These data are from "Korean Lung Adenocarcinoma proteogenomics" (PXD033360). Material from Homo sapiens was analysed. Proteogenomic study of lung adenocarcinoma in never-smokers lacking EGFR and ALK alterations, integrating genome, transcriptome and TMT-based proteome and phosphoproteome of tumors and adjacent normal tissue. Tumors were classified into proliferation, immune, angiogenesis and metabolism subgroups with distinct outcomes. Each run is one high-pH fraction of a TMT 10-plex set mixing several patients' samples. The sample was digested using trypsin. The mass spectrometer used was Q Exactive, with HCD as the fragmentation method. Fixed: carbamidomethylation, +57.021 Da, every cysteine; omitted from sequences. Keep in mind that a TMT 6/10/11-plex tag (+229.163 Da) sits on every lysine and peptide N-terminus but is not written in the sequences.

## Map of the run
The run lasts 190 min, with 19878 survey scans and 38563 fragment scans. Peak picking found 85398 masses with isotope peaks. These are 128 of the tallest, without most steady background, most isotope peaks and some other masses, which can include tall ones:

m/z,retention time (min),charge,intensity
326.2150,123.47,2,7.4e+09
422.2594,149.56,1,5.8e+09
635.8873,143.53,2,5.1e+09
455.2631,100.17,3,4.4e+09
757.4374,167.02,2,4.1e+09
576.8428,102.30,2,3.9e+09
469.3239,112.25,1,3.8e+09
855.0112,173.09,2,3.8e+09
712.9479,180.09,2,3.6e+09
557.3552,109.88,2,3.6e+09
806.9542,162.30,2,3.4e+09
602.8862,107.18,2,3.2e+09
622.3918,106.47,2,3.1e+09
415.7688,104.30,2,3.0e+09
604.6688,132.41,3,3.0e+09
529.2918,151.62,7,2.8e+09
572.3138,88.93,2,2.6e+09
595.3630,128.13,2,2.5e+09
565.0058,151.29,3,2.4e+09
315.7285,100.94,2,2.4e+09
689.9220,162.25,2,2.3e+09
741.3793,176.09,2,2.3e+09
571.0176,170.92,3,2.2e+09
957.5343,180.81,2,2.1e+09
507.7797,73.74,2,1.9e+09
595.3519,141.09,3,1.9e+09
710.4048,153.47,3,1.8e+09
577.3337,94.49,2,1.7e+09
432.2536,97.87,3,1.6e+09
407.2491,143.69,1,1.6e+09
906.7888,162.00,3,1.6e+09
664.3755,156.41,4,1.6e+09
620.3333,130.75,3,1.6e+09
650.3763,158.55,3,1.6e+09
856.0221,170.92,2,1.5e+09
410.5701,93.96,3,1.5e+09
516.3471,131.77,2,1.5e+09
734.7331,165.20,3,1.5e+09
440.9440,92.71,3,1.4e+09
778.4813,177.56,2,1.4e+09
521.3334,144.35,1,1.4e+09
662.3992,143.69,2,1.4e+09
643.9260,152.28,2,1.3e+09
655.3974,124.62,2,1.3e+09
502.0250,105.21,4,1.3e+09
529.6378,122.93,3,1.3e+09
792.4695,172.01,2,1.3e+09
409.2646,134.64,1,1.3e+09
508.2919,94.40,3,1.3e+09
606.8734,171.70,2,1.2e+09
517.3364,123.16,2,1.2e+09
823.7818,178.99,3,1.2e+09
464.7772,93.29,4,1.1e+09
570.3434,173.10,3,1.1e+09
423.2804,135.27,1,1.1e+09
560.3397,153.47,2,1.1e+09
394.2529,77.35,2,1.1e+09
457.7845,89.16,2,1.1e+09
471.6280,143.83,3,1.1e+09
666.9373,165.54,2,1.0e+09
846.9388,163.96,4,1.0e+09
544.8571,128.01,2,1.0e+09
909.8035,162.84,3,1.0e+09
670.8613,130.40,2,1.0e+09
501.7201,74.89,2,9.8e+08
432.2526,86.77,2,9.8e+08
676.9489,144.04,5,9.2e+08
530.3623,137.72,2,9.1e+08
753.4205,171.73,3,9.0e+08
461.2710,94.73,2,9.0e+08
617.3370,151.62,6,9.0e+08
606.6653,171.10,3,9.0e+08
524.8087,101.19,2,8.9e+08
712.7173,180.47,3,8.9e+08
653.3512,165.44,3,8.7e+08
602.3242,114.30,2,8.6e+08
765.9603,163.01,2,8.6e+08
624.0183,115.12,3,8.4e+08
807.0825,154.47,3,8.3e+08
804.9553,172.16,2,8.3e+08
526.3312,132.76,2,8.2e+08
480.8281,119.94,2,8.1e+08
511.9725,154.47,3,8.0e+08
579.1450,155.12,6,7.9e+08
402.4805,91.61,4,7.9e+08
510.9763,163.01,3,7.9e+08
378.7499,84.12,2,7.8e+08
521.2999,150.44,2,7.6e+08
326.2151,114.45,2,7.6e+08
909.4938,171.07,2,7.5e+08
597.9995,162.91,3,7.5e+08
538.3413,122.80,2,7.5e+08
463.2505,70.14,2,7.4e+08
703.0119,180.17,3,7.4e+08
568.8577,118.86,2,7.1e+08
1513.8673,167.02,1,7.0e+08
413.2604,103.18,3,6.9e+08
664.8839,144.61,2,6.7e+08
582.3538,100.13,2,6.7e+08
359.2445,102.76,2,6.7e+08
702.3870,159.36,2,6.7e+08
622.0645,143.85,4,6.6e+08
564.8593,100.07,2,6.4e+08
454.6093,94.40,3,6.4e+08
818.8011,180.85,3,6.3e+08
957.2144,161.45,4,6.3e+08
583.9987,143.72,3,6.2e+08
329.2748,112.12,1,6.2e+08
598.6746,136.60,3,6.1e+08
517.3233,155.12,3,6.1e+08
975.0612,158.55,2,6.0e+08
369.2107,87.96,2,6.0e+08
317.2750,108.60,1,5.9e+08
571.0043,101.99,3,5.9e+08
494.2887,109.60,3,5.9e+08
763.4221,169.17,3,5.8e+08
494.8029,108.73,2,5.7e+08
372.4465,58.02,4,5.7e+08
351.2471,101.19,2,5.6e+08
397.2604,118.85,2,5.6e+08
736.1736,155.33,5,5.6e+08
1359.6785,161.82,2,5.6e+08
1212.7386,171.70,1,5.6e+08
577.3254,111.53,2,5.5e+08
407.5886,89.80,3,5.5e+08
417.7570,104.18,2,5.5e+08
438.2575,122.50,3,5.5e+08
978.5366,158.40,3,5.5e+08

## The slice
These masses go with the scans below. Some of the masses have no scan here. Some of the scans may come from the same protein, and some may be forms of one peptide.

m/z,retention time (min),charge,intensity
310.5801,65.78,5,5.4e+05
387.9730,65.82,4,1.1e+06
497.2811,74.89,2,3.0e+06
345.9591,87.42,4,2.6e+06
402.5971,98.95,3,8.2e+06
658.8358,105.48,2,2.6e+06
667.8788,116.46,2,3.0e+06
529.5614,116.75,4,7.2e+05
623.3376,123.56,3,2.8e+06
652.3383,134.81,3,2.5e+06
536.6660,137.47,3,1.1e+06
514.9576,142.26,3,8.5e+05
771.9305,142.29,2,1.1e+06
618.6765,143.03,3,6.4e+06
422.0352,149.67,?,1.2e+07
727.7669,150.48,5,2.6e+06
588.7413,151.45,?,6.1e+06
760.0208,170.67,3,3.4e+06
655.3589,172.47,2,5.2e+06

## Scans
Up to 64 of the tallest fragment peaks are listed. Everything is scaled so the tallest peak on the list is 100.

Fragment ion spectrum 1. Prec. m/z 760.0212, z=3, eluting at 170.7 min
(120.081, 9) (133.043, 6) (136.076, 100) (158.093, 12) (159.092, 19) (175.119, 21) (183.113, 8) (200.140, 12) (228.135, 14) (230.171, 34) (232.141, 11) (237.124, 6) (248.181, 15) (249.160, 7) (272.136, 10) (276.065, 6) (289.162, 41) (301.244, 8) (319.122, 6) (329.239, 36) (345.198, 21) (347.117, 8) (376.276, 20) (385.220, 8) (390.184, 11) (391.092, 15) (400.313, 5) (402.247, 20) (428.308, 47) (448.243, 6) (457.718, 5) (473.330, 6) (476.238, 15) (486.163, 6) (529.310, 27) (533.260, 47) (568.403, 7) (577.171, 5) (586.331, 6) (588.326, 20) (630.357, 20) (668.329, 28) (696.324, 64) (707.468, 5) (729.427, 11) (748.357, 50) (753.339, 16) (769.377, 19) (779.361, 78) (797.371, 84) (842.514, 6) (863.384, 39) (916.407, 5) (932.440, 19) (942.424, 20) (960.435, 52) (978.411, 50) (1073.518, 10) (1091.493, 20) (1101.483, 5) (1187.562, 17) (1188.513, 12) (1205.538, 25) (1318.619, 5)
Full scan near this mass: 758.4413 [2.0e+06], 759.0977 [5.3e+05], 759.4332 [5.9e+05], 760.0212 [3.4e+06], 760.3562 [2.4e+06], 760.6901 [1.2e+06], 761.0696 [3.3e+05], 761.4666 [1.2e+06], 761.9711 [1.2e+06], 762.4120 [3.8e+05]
Annotation:
133.043	immonium C(cam)
136.076	immonium Y
158.093	y1-NH3
159.092	immonium W
175.119	y1
200.140	internal LN-CO
228.135	internal LN
230.171	whole tag
232.141	y2
272.136	y3-NH3
276.065	internal DC
289.162	y3
319.122	internal CW-CO
345.198	b1
347.117	internal CW
385.220	y4-NH3
391.092	internal DDC
402.247	y4
448.243	a2
476.238	b2
533.260	b3
577.171	internal DDCW
588.326	y5
668.329	a4
696.324	b4
748.357	y6
769.377	a5
779.361	b5-H2O
797.371	b5
863.384	y7
932.440	a6
942.424	b6-H2O
960.435	b6
978.411	y8
1073.518	b7
1091.493	y9
1187.562	b8
1188.513	y10-NH3
1205.538	y10
1318.619	y11
Sequences that fit:
  DMGYTYLNIDDCWIGGR (0.99)
From: Alpha-N-acetylgalactosaminidase (NAGA, P17050)

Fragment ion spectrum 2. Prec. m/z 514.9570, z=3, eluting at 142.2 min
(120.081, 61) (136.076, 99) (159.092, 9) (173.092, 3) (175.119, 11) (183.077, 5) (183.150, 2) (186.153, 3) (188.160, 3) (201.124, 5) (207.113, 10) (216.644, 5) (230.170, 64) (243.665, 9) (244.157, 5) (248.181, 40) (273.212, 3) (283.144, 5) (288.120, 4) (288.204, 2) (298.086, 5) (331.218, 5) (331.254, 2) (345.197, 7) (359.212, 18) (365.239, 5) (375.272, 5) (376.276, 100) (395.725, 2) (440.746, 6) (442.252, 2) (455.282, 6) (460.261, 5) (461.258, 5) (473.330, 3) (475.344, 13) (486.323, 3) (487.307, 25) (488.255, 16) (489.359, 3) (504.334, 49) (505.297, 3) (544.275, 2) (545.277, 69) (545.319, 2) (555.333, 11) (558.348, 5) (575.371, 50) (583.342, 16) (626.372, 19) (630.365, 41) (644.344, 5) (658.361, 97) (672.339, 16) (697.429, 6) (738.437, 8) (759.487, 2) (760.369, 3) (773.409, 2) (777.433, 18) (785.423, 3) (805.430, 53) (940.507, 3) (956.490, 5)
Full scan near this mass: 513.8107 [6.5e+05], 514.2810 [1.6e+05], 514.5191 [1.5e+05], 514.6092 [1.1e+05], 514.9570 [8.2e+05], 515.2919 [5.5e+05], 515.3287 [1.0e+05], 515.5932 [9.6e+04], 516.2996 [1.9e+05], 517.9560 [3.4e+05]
Annotation:
120.081	immonium F
136.076	immonium Y
230.170	whole tag
244.157	y2-NH3^2+
331.218	a1
359.212	b1
376.276	y1
460.261	a2
486.323	y2-H2O
487.307	y2-NH3
488.255	b2
504.334	y2
545.277	b3
558.348	y3-NH3
575.371	y3
630.365	a4
658.361	b4
738.437	y4
777.433	a5
805.430	b5
Sequences that fit:
  EEGLFYAQK (0.99)
From: Anterior gradient protein 3 (AGR3, Q8TD06)

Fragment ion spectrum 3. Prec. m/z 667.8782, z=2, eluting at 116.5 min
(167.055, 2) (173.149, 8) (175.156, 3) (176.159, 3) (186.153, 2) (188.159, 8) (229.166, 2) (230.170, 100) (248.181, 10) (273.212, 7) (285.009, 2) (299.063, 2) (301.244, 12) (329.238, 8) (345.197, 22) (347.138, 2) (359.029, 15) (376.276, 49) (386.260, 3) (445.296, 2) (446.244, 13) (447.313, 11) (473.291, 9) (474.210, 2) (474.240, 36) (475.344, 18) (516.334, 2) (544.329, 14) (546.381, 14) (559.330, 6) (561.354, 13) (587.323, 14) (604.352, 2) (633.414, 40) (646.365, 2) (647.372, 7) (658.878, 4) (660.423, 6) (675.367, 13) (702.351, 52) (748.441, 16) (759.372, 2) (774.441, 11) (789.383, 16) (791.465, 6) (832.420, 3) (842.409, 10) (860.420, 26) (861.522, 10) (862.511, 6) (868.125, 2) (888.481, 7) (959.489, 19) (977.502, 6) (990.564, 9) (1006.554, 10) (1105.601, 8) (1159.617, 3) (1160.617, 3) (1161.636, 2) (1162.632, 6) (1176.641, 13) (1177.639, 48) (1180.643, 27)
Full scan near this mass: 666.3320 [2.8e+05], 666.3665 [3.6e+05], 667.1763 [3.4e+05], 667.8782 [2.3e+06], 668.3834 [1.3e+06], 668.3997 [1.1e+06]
Annotation:
230.170	whole tag
345.197	b1
376.276	y1
446.244	a2
474.240	b2
475.344	y2
546.381	y3
559.330	a3
587.323	b3
633.414	y4
658.878	prec-H2O^2+
702.351	b4
748.441	y5
789.383	b5
832.420	a6
842.409	b6-H2O
860.420	b6
861.522	y6
959.489	b7
990.564	y7
Sequences that fit:
  DEIDSAVK (0.90)
From: Tryptophan--tRNA ligase, cytoplasmic (WARS1, P23381)

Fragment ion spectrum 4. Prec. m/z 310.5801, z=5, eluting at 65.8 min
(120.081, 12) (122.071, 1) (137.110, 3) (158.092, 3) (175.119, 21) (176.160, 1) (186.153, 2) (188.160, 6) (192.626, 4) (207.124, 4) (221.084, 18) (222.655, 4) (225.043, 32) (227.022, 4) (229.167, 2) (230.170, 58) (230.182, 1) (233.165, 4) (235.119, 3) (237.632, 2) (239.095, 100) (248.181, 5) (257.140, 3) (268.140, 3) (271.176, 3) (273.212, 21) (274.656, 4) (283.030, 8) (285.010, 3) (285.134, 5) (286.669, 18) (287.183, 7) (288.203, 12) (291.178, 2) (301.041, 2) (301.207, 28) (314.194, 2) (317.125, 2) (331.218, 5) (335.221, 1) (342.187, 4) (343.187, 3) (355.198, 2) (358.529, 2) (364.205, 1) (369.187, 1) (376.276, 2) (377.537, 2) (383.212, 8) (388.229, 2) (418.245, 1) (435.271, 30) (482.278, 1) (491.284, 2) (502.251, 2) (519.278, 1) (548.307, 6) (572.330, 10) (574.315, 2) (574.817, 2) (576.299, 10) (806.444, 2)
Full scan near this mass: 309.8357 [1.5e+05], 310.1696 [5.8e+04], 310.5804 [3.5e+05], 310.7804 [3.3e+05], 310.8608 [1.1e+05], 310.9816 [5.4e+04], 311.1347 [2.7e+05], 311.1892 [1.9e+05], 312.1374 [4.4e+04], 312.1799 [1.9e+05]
Annotation:
120.081	immonium F
158.092	y1-NH3
175.119	y1
230.170	whole tag
271.176	y2-NH3
273.212	a1
286.669	y4^2+
288.203	y2
301.207	b1
342.187	internal GQR
355.198	y5^2+
364.205	y8^3+
383.212	y9^3+
418.245	y3-NH3
435.271	y3
519.278	internal QRPH
572.330	y4
574.315	y9^2+
574.817	y9^2+ 13C
806.444	y6
Sequences that fit:
  ATGQRPHHFLR (0.99)
From: Tryptophan--tRNA ligase, cytoplasmic (WARS1, P23381)

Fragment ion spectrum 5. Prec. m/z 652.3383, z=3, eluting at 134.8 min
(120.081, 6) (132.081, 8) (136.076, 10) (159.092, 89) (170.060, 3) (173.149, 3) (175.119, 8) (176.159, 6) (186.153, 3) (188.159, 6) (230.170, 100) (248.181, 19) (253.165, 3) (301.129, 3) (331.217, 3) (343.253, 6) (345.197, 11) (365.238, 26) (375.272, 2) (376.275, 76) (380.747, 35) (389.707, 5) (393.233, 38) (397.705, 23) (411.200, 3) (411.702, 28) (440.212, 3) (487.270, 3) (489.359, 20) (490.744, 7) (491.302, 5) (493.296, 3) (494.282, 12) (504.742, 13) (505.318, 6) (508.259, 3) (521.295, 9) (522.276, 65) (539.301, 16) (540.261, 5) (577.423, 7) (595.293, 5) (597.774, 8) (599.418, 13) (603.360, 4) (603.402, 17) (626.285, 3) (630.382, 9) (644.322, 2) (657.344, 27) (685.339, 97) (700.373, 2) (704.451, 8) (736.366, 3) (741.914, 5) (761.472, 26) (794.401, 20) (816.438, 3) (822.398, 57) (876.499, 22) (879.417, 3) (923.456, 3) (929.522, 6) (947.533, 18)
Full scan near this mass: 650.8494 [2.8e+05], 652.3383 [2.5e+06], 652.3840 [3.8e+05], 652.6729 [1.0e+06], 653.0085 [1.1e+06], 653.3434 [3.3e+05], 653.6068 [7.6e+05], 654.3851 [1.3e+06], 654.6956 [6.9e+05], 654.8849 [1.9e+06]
Annotation:
136.076	immonium Y
159.092	immonium W
230.170	whole tag
301.129	internal YH
365.238	a1
376.275	y1
393.233	b1
411.702	b4^2+
489.359	y2
494.282	a2
504.742	b5^2+
522.276	b2
540.261	b6^2+
597.774	b7^2+
603.402	y3
626.285	b8^2+
657.344	a3
685.339	b3
704.451	y4
761.472	y5
794.401	a4
822.398	b4
876.499	y6
929.522	y7-H2O
947.533	y7
Sequences that fit:
  YEYHWADGTNIK (0.99)
From: MOB kinase activator 1A (MOB1A, Q9H8S9) (or a close relative)

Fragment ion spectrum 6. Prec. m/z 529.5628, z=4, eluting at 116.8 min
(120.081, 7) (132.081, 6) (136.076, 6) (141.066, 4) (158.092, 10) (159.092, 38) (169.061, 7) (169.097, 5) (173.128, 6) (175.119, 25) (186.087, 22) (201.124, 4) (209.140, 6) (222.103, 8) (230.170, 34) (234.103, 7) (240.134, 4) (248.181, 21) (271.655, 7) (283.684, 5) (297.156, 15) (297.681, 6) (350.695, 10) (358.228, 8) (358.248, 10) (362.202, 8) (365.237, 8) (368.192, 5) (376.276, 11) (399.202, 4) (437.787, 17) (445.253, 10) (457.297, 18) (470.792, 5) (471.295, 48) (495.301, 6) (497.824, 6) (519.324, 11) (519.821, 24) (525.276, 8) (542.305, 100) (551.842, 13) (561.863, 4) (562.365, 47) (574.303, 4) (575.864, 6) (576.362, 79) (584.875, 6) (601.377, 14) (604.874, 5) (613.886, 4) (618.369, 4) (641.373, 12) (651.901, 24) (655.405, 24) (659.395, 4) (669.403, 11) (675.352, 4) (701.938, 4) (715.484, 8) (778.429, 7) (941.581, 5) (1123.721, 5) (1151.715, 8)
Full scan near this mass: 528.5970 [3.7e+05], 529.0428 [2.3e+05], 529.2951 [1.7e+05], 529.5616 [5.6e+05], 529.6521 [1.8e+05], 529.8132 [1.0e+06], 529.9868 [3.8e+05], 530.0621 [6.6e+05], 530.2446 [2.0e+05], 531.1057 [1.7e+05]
Annotation:
158.092	y1-NH3
159.092	immonium W
169.097	internal PA
175.119	y1
230.170	whole tag
271.655	y5^2+
297.156	internal PAQ
358.228	b1
358.248	b2^2+
368.192	internal PAQA
445.253	y4
471.295	b4^2+
519.821	b5^2+
525.276	y5-NH3
542.305	y5
576.362	b6^2+
641.373	y6
669.403	b7^2+
715.484	b2
778.429	y7
941.581	b4
1123.721	a6
1151.715	b6
Sequences that fit:
  QKPEPLWHVPAQAR (0.99)
From: Signal-induced proliferation-associated 1-like protein 3 (SIPA1L3, O60292)

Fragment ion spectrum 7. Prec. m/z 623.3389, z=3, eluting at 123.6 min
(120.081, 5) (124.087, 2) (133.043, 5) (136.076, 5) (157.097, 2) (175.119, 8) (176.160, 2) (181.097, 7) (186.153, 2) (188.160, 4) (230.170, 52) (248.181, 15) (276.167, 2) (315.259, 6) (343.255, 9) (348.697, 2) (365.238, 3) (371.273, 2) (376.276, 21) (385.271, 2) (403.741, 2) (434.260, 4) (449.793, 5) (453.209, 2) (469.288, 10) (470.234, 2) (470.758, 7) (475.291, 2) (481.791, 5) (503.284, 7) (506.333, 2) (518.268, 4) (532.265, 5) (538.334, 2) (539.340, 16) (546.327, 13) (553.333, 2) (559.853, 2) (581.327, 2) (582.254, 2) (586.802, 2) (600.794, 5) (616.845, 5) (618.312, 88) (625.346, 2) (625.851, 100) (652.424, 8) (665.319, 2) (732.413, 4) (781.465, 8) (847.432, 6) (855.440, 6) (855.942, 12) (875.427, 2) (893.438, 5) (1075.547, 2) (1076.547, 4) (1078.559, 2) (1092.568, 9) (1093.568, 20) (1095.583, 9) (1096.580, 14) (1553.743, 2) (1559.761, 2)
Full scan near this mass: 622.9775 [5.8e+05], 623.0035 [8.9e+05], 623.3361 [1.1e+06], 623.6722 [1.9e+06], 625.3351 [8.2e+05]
Annotation:
133.043	immonium C(cam)
136.076	immonium Y
230.170	whole tag
315.259	a1
343.255	b1
376.276	y1
469.288	y5^2+
470.234	internal PSER
475.291	a2
503.284	b2
539.340	y2
616.845	y8-H2O^2+
618.312	b3
625.851	y8^2+
652.424	y3
781.465	y4
Sequences that fit:
  LCDPSERELYK (0.99)
From: Mitochondrial amidoxime reducing component 2 (MTARC2, Q969Z3)

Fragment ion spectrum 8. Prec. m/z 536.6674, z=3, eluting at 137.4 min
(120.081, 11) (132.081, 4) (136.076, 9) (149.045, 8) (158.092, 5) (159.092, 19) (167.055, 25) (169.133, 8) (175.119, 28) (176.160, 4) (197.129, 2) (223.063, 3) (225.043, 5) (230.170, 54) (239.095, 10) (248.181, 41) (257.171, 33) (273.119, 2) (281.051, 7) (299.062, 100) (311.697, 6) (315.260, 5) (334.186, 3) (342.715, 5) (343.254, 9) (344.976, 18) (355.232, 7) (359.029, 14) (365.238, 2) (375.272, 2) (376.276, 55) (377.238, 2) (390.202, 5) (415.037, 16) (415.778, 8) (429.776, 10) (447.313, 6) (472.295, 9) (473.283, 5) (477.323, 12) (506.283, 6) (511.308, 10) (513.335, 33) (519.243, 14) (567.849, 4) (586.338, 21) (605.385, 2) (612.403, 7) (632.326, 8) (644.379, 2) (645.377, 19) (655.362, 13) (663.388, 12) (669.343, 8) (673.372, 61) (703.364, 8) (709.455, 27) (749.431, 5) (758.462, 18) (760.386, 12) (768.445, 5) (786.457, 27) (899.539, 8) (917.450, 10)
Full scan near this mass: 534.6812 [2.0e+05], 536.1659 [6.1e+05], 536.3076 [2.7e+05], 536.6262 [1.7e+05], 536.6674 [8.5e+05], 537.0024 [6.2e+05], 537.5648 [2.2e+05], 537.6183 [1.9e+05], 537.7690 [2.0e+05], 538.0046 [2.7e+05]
Annotation:
230.170	whole tag
257.171	y2^2+
315.260	a1
334.186	internal PVH
343.254	b1
355.232	y4^2+
376.276	y1
472.295	b2
513.335	y2
586.338	b3
612.403	y3
645.377	a4
655.362	b4-H2O
673.372	b4
709.455	y4
758.462	a5
768.445	b5-H2O
786.457	b5
899.539	b6
Sequences that fit:
  LENSIIPVHK (0.99)
From: Exocyst complex component 7 (EXOC7, Q9UPT5)

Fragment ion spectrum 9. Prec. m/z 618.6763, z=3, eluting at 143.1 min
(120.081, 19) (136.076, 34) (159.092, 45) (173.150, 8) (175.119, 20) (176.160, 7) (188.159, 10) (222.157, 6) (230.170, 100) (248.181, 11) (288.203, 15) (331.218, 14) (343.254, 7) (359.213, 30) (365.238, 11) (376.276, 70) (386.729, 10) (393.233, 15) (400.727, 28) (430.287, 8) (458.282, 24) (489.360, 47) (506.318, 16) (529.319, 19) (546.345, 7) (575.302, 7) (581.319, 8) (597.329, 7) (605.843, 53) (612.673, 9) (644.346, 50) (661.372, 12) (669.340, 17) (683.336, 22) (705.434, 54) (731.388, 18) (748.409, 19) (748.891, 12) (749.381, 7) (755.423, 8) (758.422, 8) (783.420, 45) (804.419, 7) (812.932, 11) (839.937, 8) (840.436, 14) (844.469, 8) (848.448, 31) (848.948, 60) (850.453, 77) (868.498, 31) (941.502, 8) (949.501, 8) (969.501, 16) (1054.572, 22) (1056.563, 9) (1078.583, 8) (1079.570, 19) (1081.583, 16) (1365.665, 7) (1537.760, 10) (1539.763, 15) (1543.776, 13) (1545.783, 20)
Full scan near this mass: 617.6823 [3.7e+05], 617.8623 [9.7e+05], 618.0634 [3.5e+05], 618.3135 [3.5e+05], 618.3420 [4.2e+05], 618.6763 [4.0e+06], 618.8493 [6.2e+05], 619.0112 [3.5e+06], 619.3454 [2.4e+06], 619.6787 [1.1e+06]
Annotation:
136.076	immonium Y
159.092	immonium W
230.170	whole tag
331.218	a1
359.213	b1
376.276	y1
400.727	b5^2+
430.287	a2
458.282	b2
489.360	y2
529.319	b3
575.302	b7^2+
597.329	y7-NH3^2+
605.843	y7^2+
612.673	prec-H2O^3+
644.346	b4
683.336	b9^2+
705.434	y4
748.409	y10^2+
783.420	b5-NH3
868.498	y5
969.501	b6-NH3
1054.572	y6
1365.665	b9
Sequences that fit:
  EVADRWYSEIK (0.99)
From: Golgi-associated plant pathogenesis-related protein 1 (GLIPR2, Q9H4G4)

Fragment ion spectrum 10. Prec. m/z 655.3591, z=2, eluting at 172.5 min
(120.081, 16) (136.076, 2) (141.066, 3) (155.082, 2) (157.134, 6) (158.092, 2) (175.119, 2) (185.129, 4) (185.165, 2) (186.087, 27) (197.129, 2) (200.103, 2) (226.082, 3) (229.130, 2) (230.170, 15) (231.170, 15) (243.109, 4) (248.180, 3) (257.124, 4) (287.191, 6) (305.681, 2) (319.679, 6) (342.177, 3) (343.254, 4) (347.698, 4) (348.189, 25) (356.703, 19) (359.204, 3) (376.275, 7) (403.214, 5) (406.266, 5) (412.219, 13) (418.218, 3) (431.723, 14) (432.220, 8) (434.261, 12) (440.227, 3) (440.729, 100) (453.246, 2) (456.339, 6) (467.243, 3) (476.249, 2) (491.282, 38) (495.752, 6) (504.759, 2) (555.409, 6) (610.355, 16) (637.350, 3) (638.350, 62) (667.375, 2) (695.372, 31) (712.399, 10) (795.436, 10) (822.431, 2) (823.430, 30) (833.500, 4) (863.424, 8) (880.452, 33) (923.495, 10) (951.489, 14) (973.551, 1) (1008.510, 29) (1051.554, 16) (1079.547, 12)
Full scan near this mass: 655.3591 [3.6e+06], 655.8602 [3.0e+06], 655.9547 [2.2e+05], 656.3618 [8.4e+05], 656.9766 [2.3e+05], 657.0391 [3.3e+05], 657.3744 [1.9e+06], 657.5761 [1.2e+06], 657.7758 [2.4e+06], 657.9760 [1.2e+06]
Annotation:
120.081	immonium F
157.134	internal AL-CO
158.092	internal GQ-CO
185.129	internal AL
186.087	internal GQ
200.103	internal AGA
230.170	whole tag
231.170	y2
243.109	internal GQG
257.124	internal QGA
287.191	b1
406.266	a2
434.261	b2
491.282	b3
610.355	a4
638.350	b4
667.375	a5
695.372	b5
795.436	a6
823.430	b6
863.424	b7-NH3
880.452	b7
923.495	a8
951.489	b8
1008.510	b9
1051.554	a10
1079.547	b10
Sequences that fit:
  GFGFGQGAGALV (0.99)
From: Cysteine and glycine-rich protein 1 (CSRP1, P21291)

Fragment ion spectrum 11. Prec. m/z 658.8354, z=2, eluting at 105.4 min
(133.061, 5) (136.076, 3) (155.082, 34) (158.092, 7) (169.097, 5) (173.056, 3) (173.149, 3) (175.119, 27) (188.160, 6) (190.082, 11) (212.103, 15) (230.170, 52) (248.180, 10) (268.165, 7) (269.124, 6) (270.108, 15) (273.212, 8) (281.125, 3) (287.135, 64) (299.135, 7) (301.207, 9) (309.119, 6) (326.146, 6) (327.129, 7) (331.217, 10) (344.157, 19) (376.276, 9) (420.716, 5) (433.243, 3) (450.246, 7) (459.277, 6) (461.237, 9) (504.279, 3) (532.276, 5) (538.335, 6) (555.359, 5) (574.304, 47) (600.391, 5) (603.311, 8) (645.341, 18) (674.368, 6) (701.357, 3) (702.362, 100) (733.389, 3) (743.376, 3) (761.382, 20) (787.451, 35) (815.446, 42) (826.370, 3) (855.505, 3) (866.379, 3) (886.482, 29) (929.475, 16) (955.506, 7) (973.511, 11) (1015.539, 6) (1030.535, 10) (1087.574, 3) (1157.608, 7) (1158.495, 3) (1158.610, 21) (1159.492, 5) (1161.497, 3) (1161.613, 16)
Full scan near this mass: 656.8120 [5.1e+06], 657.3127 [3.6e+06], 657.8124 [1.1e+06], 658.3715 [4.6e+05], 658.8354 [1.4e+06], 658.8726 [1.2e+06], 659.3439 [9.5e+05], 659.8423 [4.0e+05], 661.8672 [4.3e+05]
Annotation:
133.061	y1
155.082	internal GP
173.056	y2-NH3
190.082	y2
212.103	internal GPG
230.170	whole tag
269.124	y3-H2O
270.108	y3-NH3
287.135	y3
299.135	internal SGPG
326.146	y4-H2O
327.129	y4-NH3
331.217	b1
344.157	y4
459.277	b2
574.304	b3
645.341	b4
674.368	a5
702.362	b5
787.451	a6
815.446	b6
886.482	b7
955.506	b8-H2O
973.511	b8
1030.535	b9
Sequences that fit:
  TQDAGIASGPGN (0.99)
From: Vesicle-associated membrane protein 5 (VAMP5, O95183)

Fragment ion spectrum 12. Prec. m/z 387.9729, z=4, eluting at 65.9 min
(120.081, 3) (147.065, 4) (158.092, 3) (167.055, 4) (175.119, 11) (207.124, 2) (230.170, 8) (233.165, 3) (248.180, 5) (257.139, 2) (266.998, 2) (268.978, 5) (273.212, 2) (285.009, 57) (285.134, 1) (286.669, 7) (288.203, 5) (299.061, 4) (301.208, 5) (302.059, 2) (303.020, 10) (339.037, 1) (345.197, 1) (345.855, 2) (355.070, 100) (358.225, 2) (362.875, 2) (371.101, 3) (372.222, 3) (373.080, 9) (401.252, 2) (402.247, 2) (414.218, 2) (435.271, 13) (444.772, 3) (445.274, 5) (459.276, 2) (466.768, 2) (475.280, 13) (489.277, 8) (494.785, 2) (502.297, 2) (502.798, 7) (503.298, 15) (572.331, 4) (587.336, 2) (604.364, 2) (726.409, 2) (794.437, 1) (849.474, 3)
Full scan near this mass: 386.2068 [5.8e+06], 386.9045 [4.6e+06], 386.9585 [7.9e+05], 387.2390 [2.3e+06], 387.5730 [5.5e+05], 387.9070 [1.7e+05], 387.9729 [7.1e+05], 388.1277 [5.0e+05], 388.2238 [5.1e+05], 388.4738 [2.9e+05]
Same neutral mass as scan 4, at another charge and at about the same time. Recurring here: that scan's b1, y1, y2, y3, y4 and y4^2+.
Annotation:
120.081	immonium F
158.092	y1-NH3
175.119	y1
230.170	whole tag
273.212	a1
286.669	y4^2+
288.203	y2
301.208	b1
372.222	b5^2+
435.271	y3
459.276	b3
489.277	b7^2+
572.331	y4
587.336	b4
726.409	b5-NH3
Sequences that fit:
  ATGQRPHHFLR (0.99)
From: Tryptophan--tRNA ligase, cytoplasmic (WARS1, P23381)

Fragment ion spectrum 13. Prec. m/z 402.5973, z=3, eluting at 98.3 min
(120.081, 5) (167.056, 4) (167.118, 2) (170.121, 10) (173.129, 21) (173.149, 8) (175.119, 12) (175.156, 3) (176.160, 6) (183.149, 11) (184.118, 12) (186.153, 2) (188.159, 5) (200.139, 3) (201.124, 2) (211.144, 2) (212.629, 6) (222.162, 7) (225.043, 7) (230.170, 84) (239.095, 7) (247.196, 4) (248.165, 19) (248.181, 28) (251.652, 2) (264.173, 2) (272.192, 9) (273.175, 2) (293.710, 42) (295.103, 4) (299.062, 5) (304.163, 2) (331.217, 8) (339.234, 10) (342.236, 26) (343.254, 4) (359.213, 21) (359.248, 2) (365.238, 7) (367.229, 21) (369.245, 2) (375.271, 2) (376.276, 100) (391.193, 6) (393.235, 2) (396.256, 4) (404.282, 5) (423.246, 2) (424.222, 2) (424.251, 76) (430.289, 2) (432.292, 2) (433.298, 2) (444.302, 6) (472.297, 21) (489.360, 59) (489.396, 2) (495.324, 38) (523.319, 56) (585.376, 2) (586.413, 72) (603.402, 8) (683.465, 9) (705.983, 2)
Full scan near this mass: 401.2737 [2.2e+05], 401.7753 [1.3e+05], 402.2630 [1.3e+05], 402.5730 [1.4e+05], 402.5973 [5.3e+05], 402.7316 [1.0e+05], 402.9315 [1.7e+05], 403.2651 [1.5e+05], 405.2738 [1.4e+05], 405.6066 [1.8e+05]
Annotation:
183.149	internal PL-CO
184.118	b1^2+
211.144	internal PL
212.629	b2^2+
230.170	whole tag
293.710	y3^2+
339.234	a1
342.236	y4^2+
359.213	b5^2+
359.248	y1-NH3
367.229	b1
376.276	y1
396.256	a2
424.251	b2
489.360	y2
495.324	a3
523.319	b3
586.413	y3
683.465	y4
Sequences that fit:
  HGVPPLK (0.99)
From: Golgi-associated plant pathogenesis-related protein 1 (GLIPR2, Q9H4G4)

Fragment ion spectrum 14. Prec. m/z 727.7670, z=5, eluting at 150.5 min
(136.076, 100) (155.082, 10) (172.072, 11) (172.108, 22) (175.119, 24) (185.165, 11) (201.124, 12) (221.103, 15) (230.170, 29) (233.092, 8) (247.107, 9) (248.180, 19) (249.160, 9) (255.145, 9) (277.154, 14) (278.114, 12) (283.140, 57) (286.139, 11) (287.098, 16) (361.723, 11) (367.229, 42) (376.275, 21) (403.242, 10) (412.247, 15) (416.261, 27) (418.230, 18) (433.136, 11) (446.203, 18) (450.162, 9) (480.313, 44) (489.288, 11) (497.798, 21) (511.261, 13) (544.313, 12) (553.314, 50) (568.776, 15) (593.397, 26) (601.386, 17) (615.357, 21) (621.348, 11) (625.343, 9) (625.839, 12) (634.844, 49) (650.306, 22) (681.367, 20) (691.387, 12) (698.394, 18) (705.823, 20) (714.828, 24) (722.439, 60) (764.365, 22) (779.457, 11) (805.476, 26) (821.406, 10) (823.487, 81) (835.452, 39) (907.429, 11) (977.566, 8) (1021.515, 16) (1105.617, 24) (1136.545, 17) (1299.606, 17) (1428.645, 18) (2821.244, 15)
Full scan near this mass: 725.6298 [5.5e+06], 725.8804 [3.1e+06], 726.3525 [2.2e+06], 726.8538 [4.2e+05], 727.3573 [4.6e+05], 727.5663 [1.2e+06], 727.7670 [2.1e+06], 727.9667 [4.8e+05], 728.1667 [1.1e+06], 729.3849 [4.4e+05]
Annotation:
136.076	immonium Y
155.082	internal PG
172.072	internal NG
175.119	y1
230.170	whole tag
249.160	internal YL-CO
277.154	internal YL
278.114	internal YN
283.140	internal PGQ
286.139	internal GDL
287.098	internal NGD
361.723	b4^2+
367.229	b1
403.242	b5-H2O^2+
412.247	b5^2+
416.261	y3
446.203	internal PGQY
450.162	internal YNGD
480.313	b2
489.288	b7^2+
553.314	b8^2+
593.397	b3
615.357	y5
625.839	b9-H2O^2+
634.844	b9^2+
691.387	b10^2+
698.394	y6-CH4SO
722.439	b4
805.476	b5-H2O
823.487	b5
835.452	y7-CH4SO
977.566	b7
1021.515	y9-CH4SO
1105.617	b8
1136.545	y10-CH4SO
1299.606	y11-CH4SO
1428.645	y12-CH4SO
Sequences that fit:
  HLLETPGQYLVYNGDLVEYDADHM[Oxidation]AQLQR with an M+1 precursor (0.75)
  HLLETPGQYLVYN[Deamidated]GDLVEYDADHM[Oxidation]AQLQR (0.10)
Either deamidation, or the instrument picked a heavier isotope.
From: Exocyst complex component 8 (EXOC8, Q8IYI6)

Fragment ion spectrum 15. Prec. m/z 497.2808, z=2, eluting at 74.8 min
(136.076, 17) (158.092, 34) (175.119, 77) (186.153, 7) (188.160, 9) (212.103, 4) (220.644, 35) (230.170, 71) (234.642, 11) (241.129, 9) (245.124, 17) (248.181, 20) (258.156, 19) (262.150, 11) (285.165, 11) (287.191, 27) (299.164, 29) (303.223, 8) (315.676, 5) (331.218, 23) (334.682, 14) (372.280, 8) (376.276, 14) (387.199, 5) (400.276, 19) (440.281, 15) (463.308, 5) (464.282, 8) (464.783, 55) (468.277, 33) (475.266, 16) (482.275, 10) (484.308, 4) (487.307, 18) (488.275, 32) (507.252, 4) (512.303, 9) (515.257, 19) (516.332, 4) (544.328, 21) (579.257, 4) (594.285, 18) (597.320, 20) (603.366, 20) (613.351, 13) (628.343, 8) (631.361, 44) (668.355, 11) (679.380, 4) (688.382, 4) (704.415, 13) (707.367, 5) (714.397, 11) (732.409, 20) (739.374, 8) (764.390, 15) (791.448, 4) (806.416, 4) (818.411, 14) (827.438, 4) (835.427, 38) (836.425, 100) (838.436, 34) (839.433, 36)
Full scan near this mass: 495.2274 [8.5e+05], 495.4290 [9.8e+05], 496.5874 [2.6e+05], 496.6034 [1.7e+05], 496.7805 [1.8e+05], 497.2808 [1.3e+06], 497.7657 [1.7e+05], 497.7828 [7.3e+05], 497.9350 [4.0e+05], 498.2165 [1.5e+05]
Annotation:
158.092	y1-NH3
175.119	y1
230.170	whole tag
245.124	y2-NH3
262.150	y2
287.191	b1
372.280	a2
400.276	b2
487.307	b3
488.275	prec-H2O^2+
507.252	y5
516.332	a4
544.328	b4
594.285	y6
603.366	a5
613.351	b5-H2O
631.361	b5
704.415	a6
707.367	y7
714.397	b6-H2O
732.409	b6
Sequences that fit:
  GLSGSTSR (0.99)
From: Pleckstrin homology domain-containing family A member 7 (PLEKHA7, Q6IQ23)

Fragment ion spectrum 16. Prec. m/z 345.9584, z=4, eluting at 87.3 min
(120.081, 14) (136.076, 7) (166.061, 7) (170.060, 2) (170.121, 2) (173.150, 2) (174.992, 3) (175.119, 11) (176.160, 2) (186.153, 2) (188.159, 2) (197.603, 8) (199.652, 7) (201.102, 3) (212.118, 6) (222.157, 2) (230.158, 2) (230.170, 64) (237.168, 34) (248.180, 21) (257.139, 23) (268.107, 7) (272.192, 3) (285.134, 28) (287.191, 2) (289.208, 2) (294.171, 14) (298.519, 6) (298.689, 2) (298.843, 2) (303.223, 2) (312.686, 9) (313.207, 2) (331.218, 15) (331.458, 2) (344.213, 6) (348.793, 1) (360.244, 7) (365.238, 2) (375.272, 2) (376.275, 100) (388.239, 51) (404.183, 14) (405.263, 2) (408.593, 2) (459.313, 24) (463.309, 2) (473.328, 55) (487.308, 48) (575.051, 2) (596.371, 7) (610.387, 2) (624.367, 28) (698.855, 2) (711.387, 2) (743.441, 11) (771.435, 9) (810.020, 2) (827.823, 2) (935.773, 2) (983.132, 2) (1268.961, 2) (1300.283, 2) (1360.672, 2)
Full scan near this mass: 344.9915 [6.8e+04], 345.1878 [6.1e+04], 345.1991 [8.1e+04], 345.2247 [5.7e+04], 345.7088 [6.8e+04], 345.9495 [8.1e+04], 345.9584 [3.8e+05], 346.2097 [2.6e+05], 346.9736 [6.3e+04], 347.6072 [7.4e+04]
Annotation:
120.081	immonium F
230.170	whole tag
237.168	y2^2+
257.139	internal HF-CO
285.134	internal HF
298.843	y5^3+
303.223	a1
312.686	b4^2+
331.218	b1
360.244	a2
376.275	y1
388.239	b2
459.313	a3
473.328	y2
487.308	b3
596.371	a4
610.387	y3
624.367	b4
743.441	a5
771.435	b5
Sequences that fit:
  TGVHFHPK (0.99)
From: Nipped-B-like protein (NIPBL, Q6KC79)

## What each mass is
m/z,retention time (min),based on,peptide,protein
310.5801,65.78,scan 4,ATGQRPHHFLR,WARS1
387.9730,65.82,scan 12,ATGQRPHHFLR,WARS1
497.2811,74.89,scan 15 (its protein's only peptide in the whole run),GLSGSTSR,PLEKHA7 (rests on one peptide)
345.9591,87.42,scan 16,TGVHFHPK,NIPBL
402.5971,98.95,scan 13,HGVPPLK,GLIPR2
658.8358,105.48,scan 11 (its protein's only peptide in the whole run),TQDAGIASGPGN,VAMP5 (rests on one peptide)
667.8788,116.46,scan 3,DEIDSAVK,WARS1
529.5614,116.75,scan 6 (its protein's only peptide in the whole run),QKPEPLWHVPAQAR,SIPA1L3 (rests on one peptide)
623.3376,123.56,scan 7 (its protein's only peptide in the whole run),LCDPSERELYK,MTARC2 (rests on one peptide)
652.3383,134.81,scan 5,YEYHWADGTNIK,MOB1A (or a close relative)
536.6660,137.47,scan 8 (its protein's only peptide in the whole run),LENSIIPVHK,EXOC7 (rests on one peptide)
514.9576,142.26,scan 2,EEGLFYAQK,AGR3
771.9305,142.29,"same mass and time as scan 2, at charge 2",EEGLFYAQK,AGR3
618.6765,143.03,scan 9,EVADRWYSEIK,GLIPR2
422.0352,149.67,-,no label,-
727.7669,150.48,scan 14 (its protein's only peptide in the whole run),HLLETPGQYLVYNGDLVEYDADHM[Oxidation]AQLQR with an M+1 precursor (uncertain),EXOC8 (rests on one peptide)
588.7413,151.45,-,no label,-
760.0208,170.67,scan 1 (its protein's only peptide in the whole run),DMGYTYLNIDDCWIGGR,NAGA (rests on one peptide)
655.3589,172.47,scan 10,GFGFGQGAGALV,CSRP1

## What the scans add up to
- Scans 3, 4 and 12: 2 peptides of Tryptophan--tRNA ligase, cytoplasmic (WARS1, P23381). These scans cover residues 34-41 and 123-133 of its 471 residues.
- Scans 9 and 13: 2 peptides of Golgi-associated plant pathogenesis-related protein 1 (GLIPR2, Q9H4G4). These scans cover residues 24-30 and 78-88 of its 154 residues.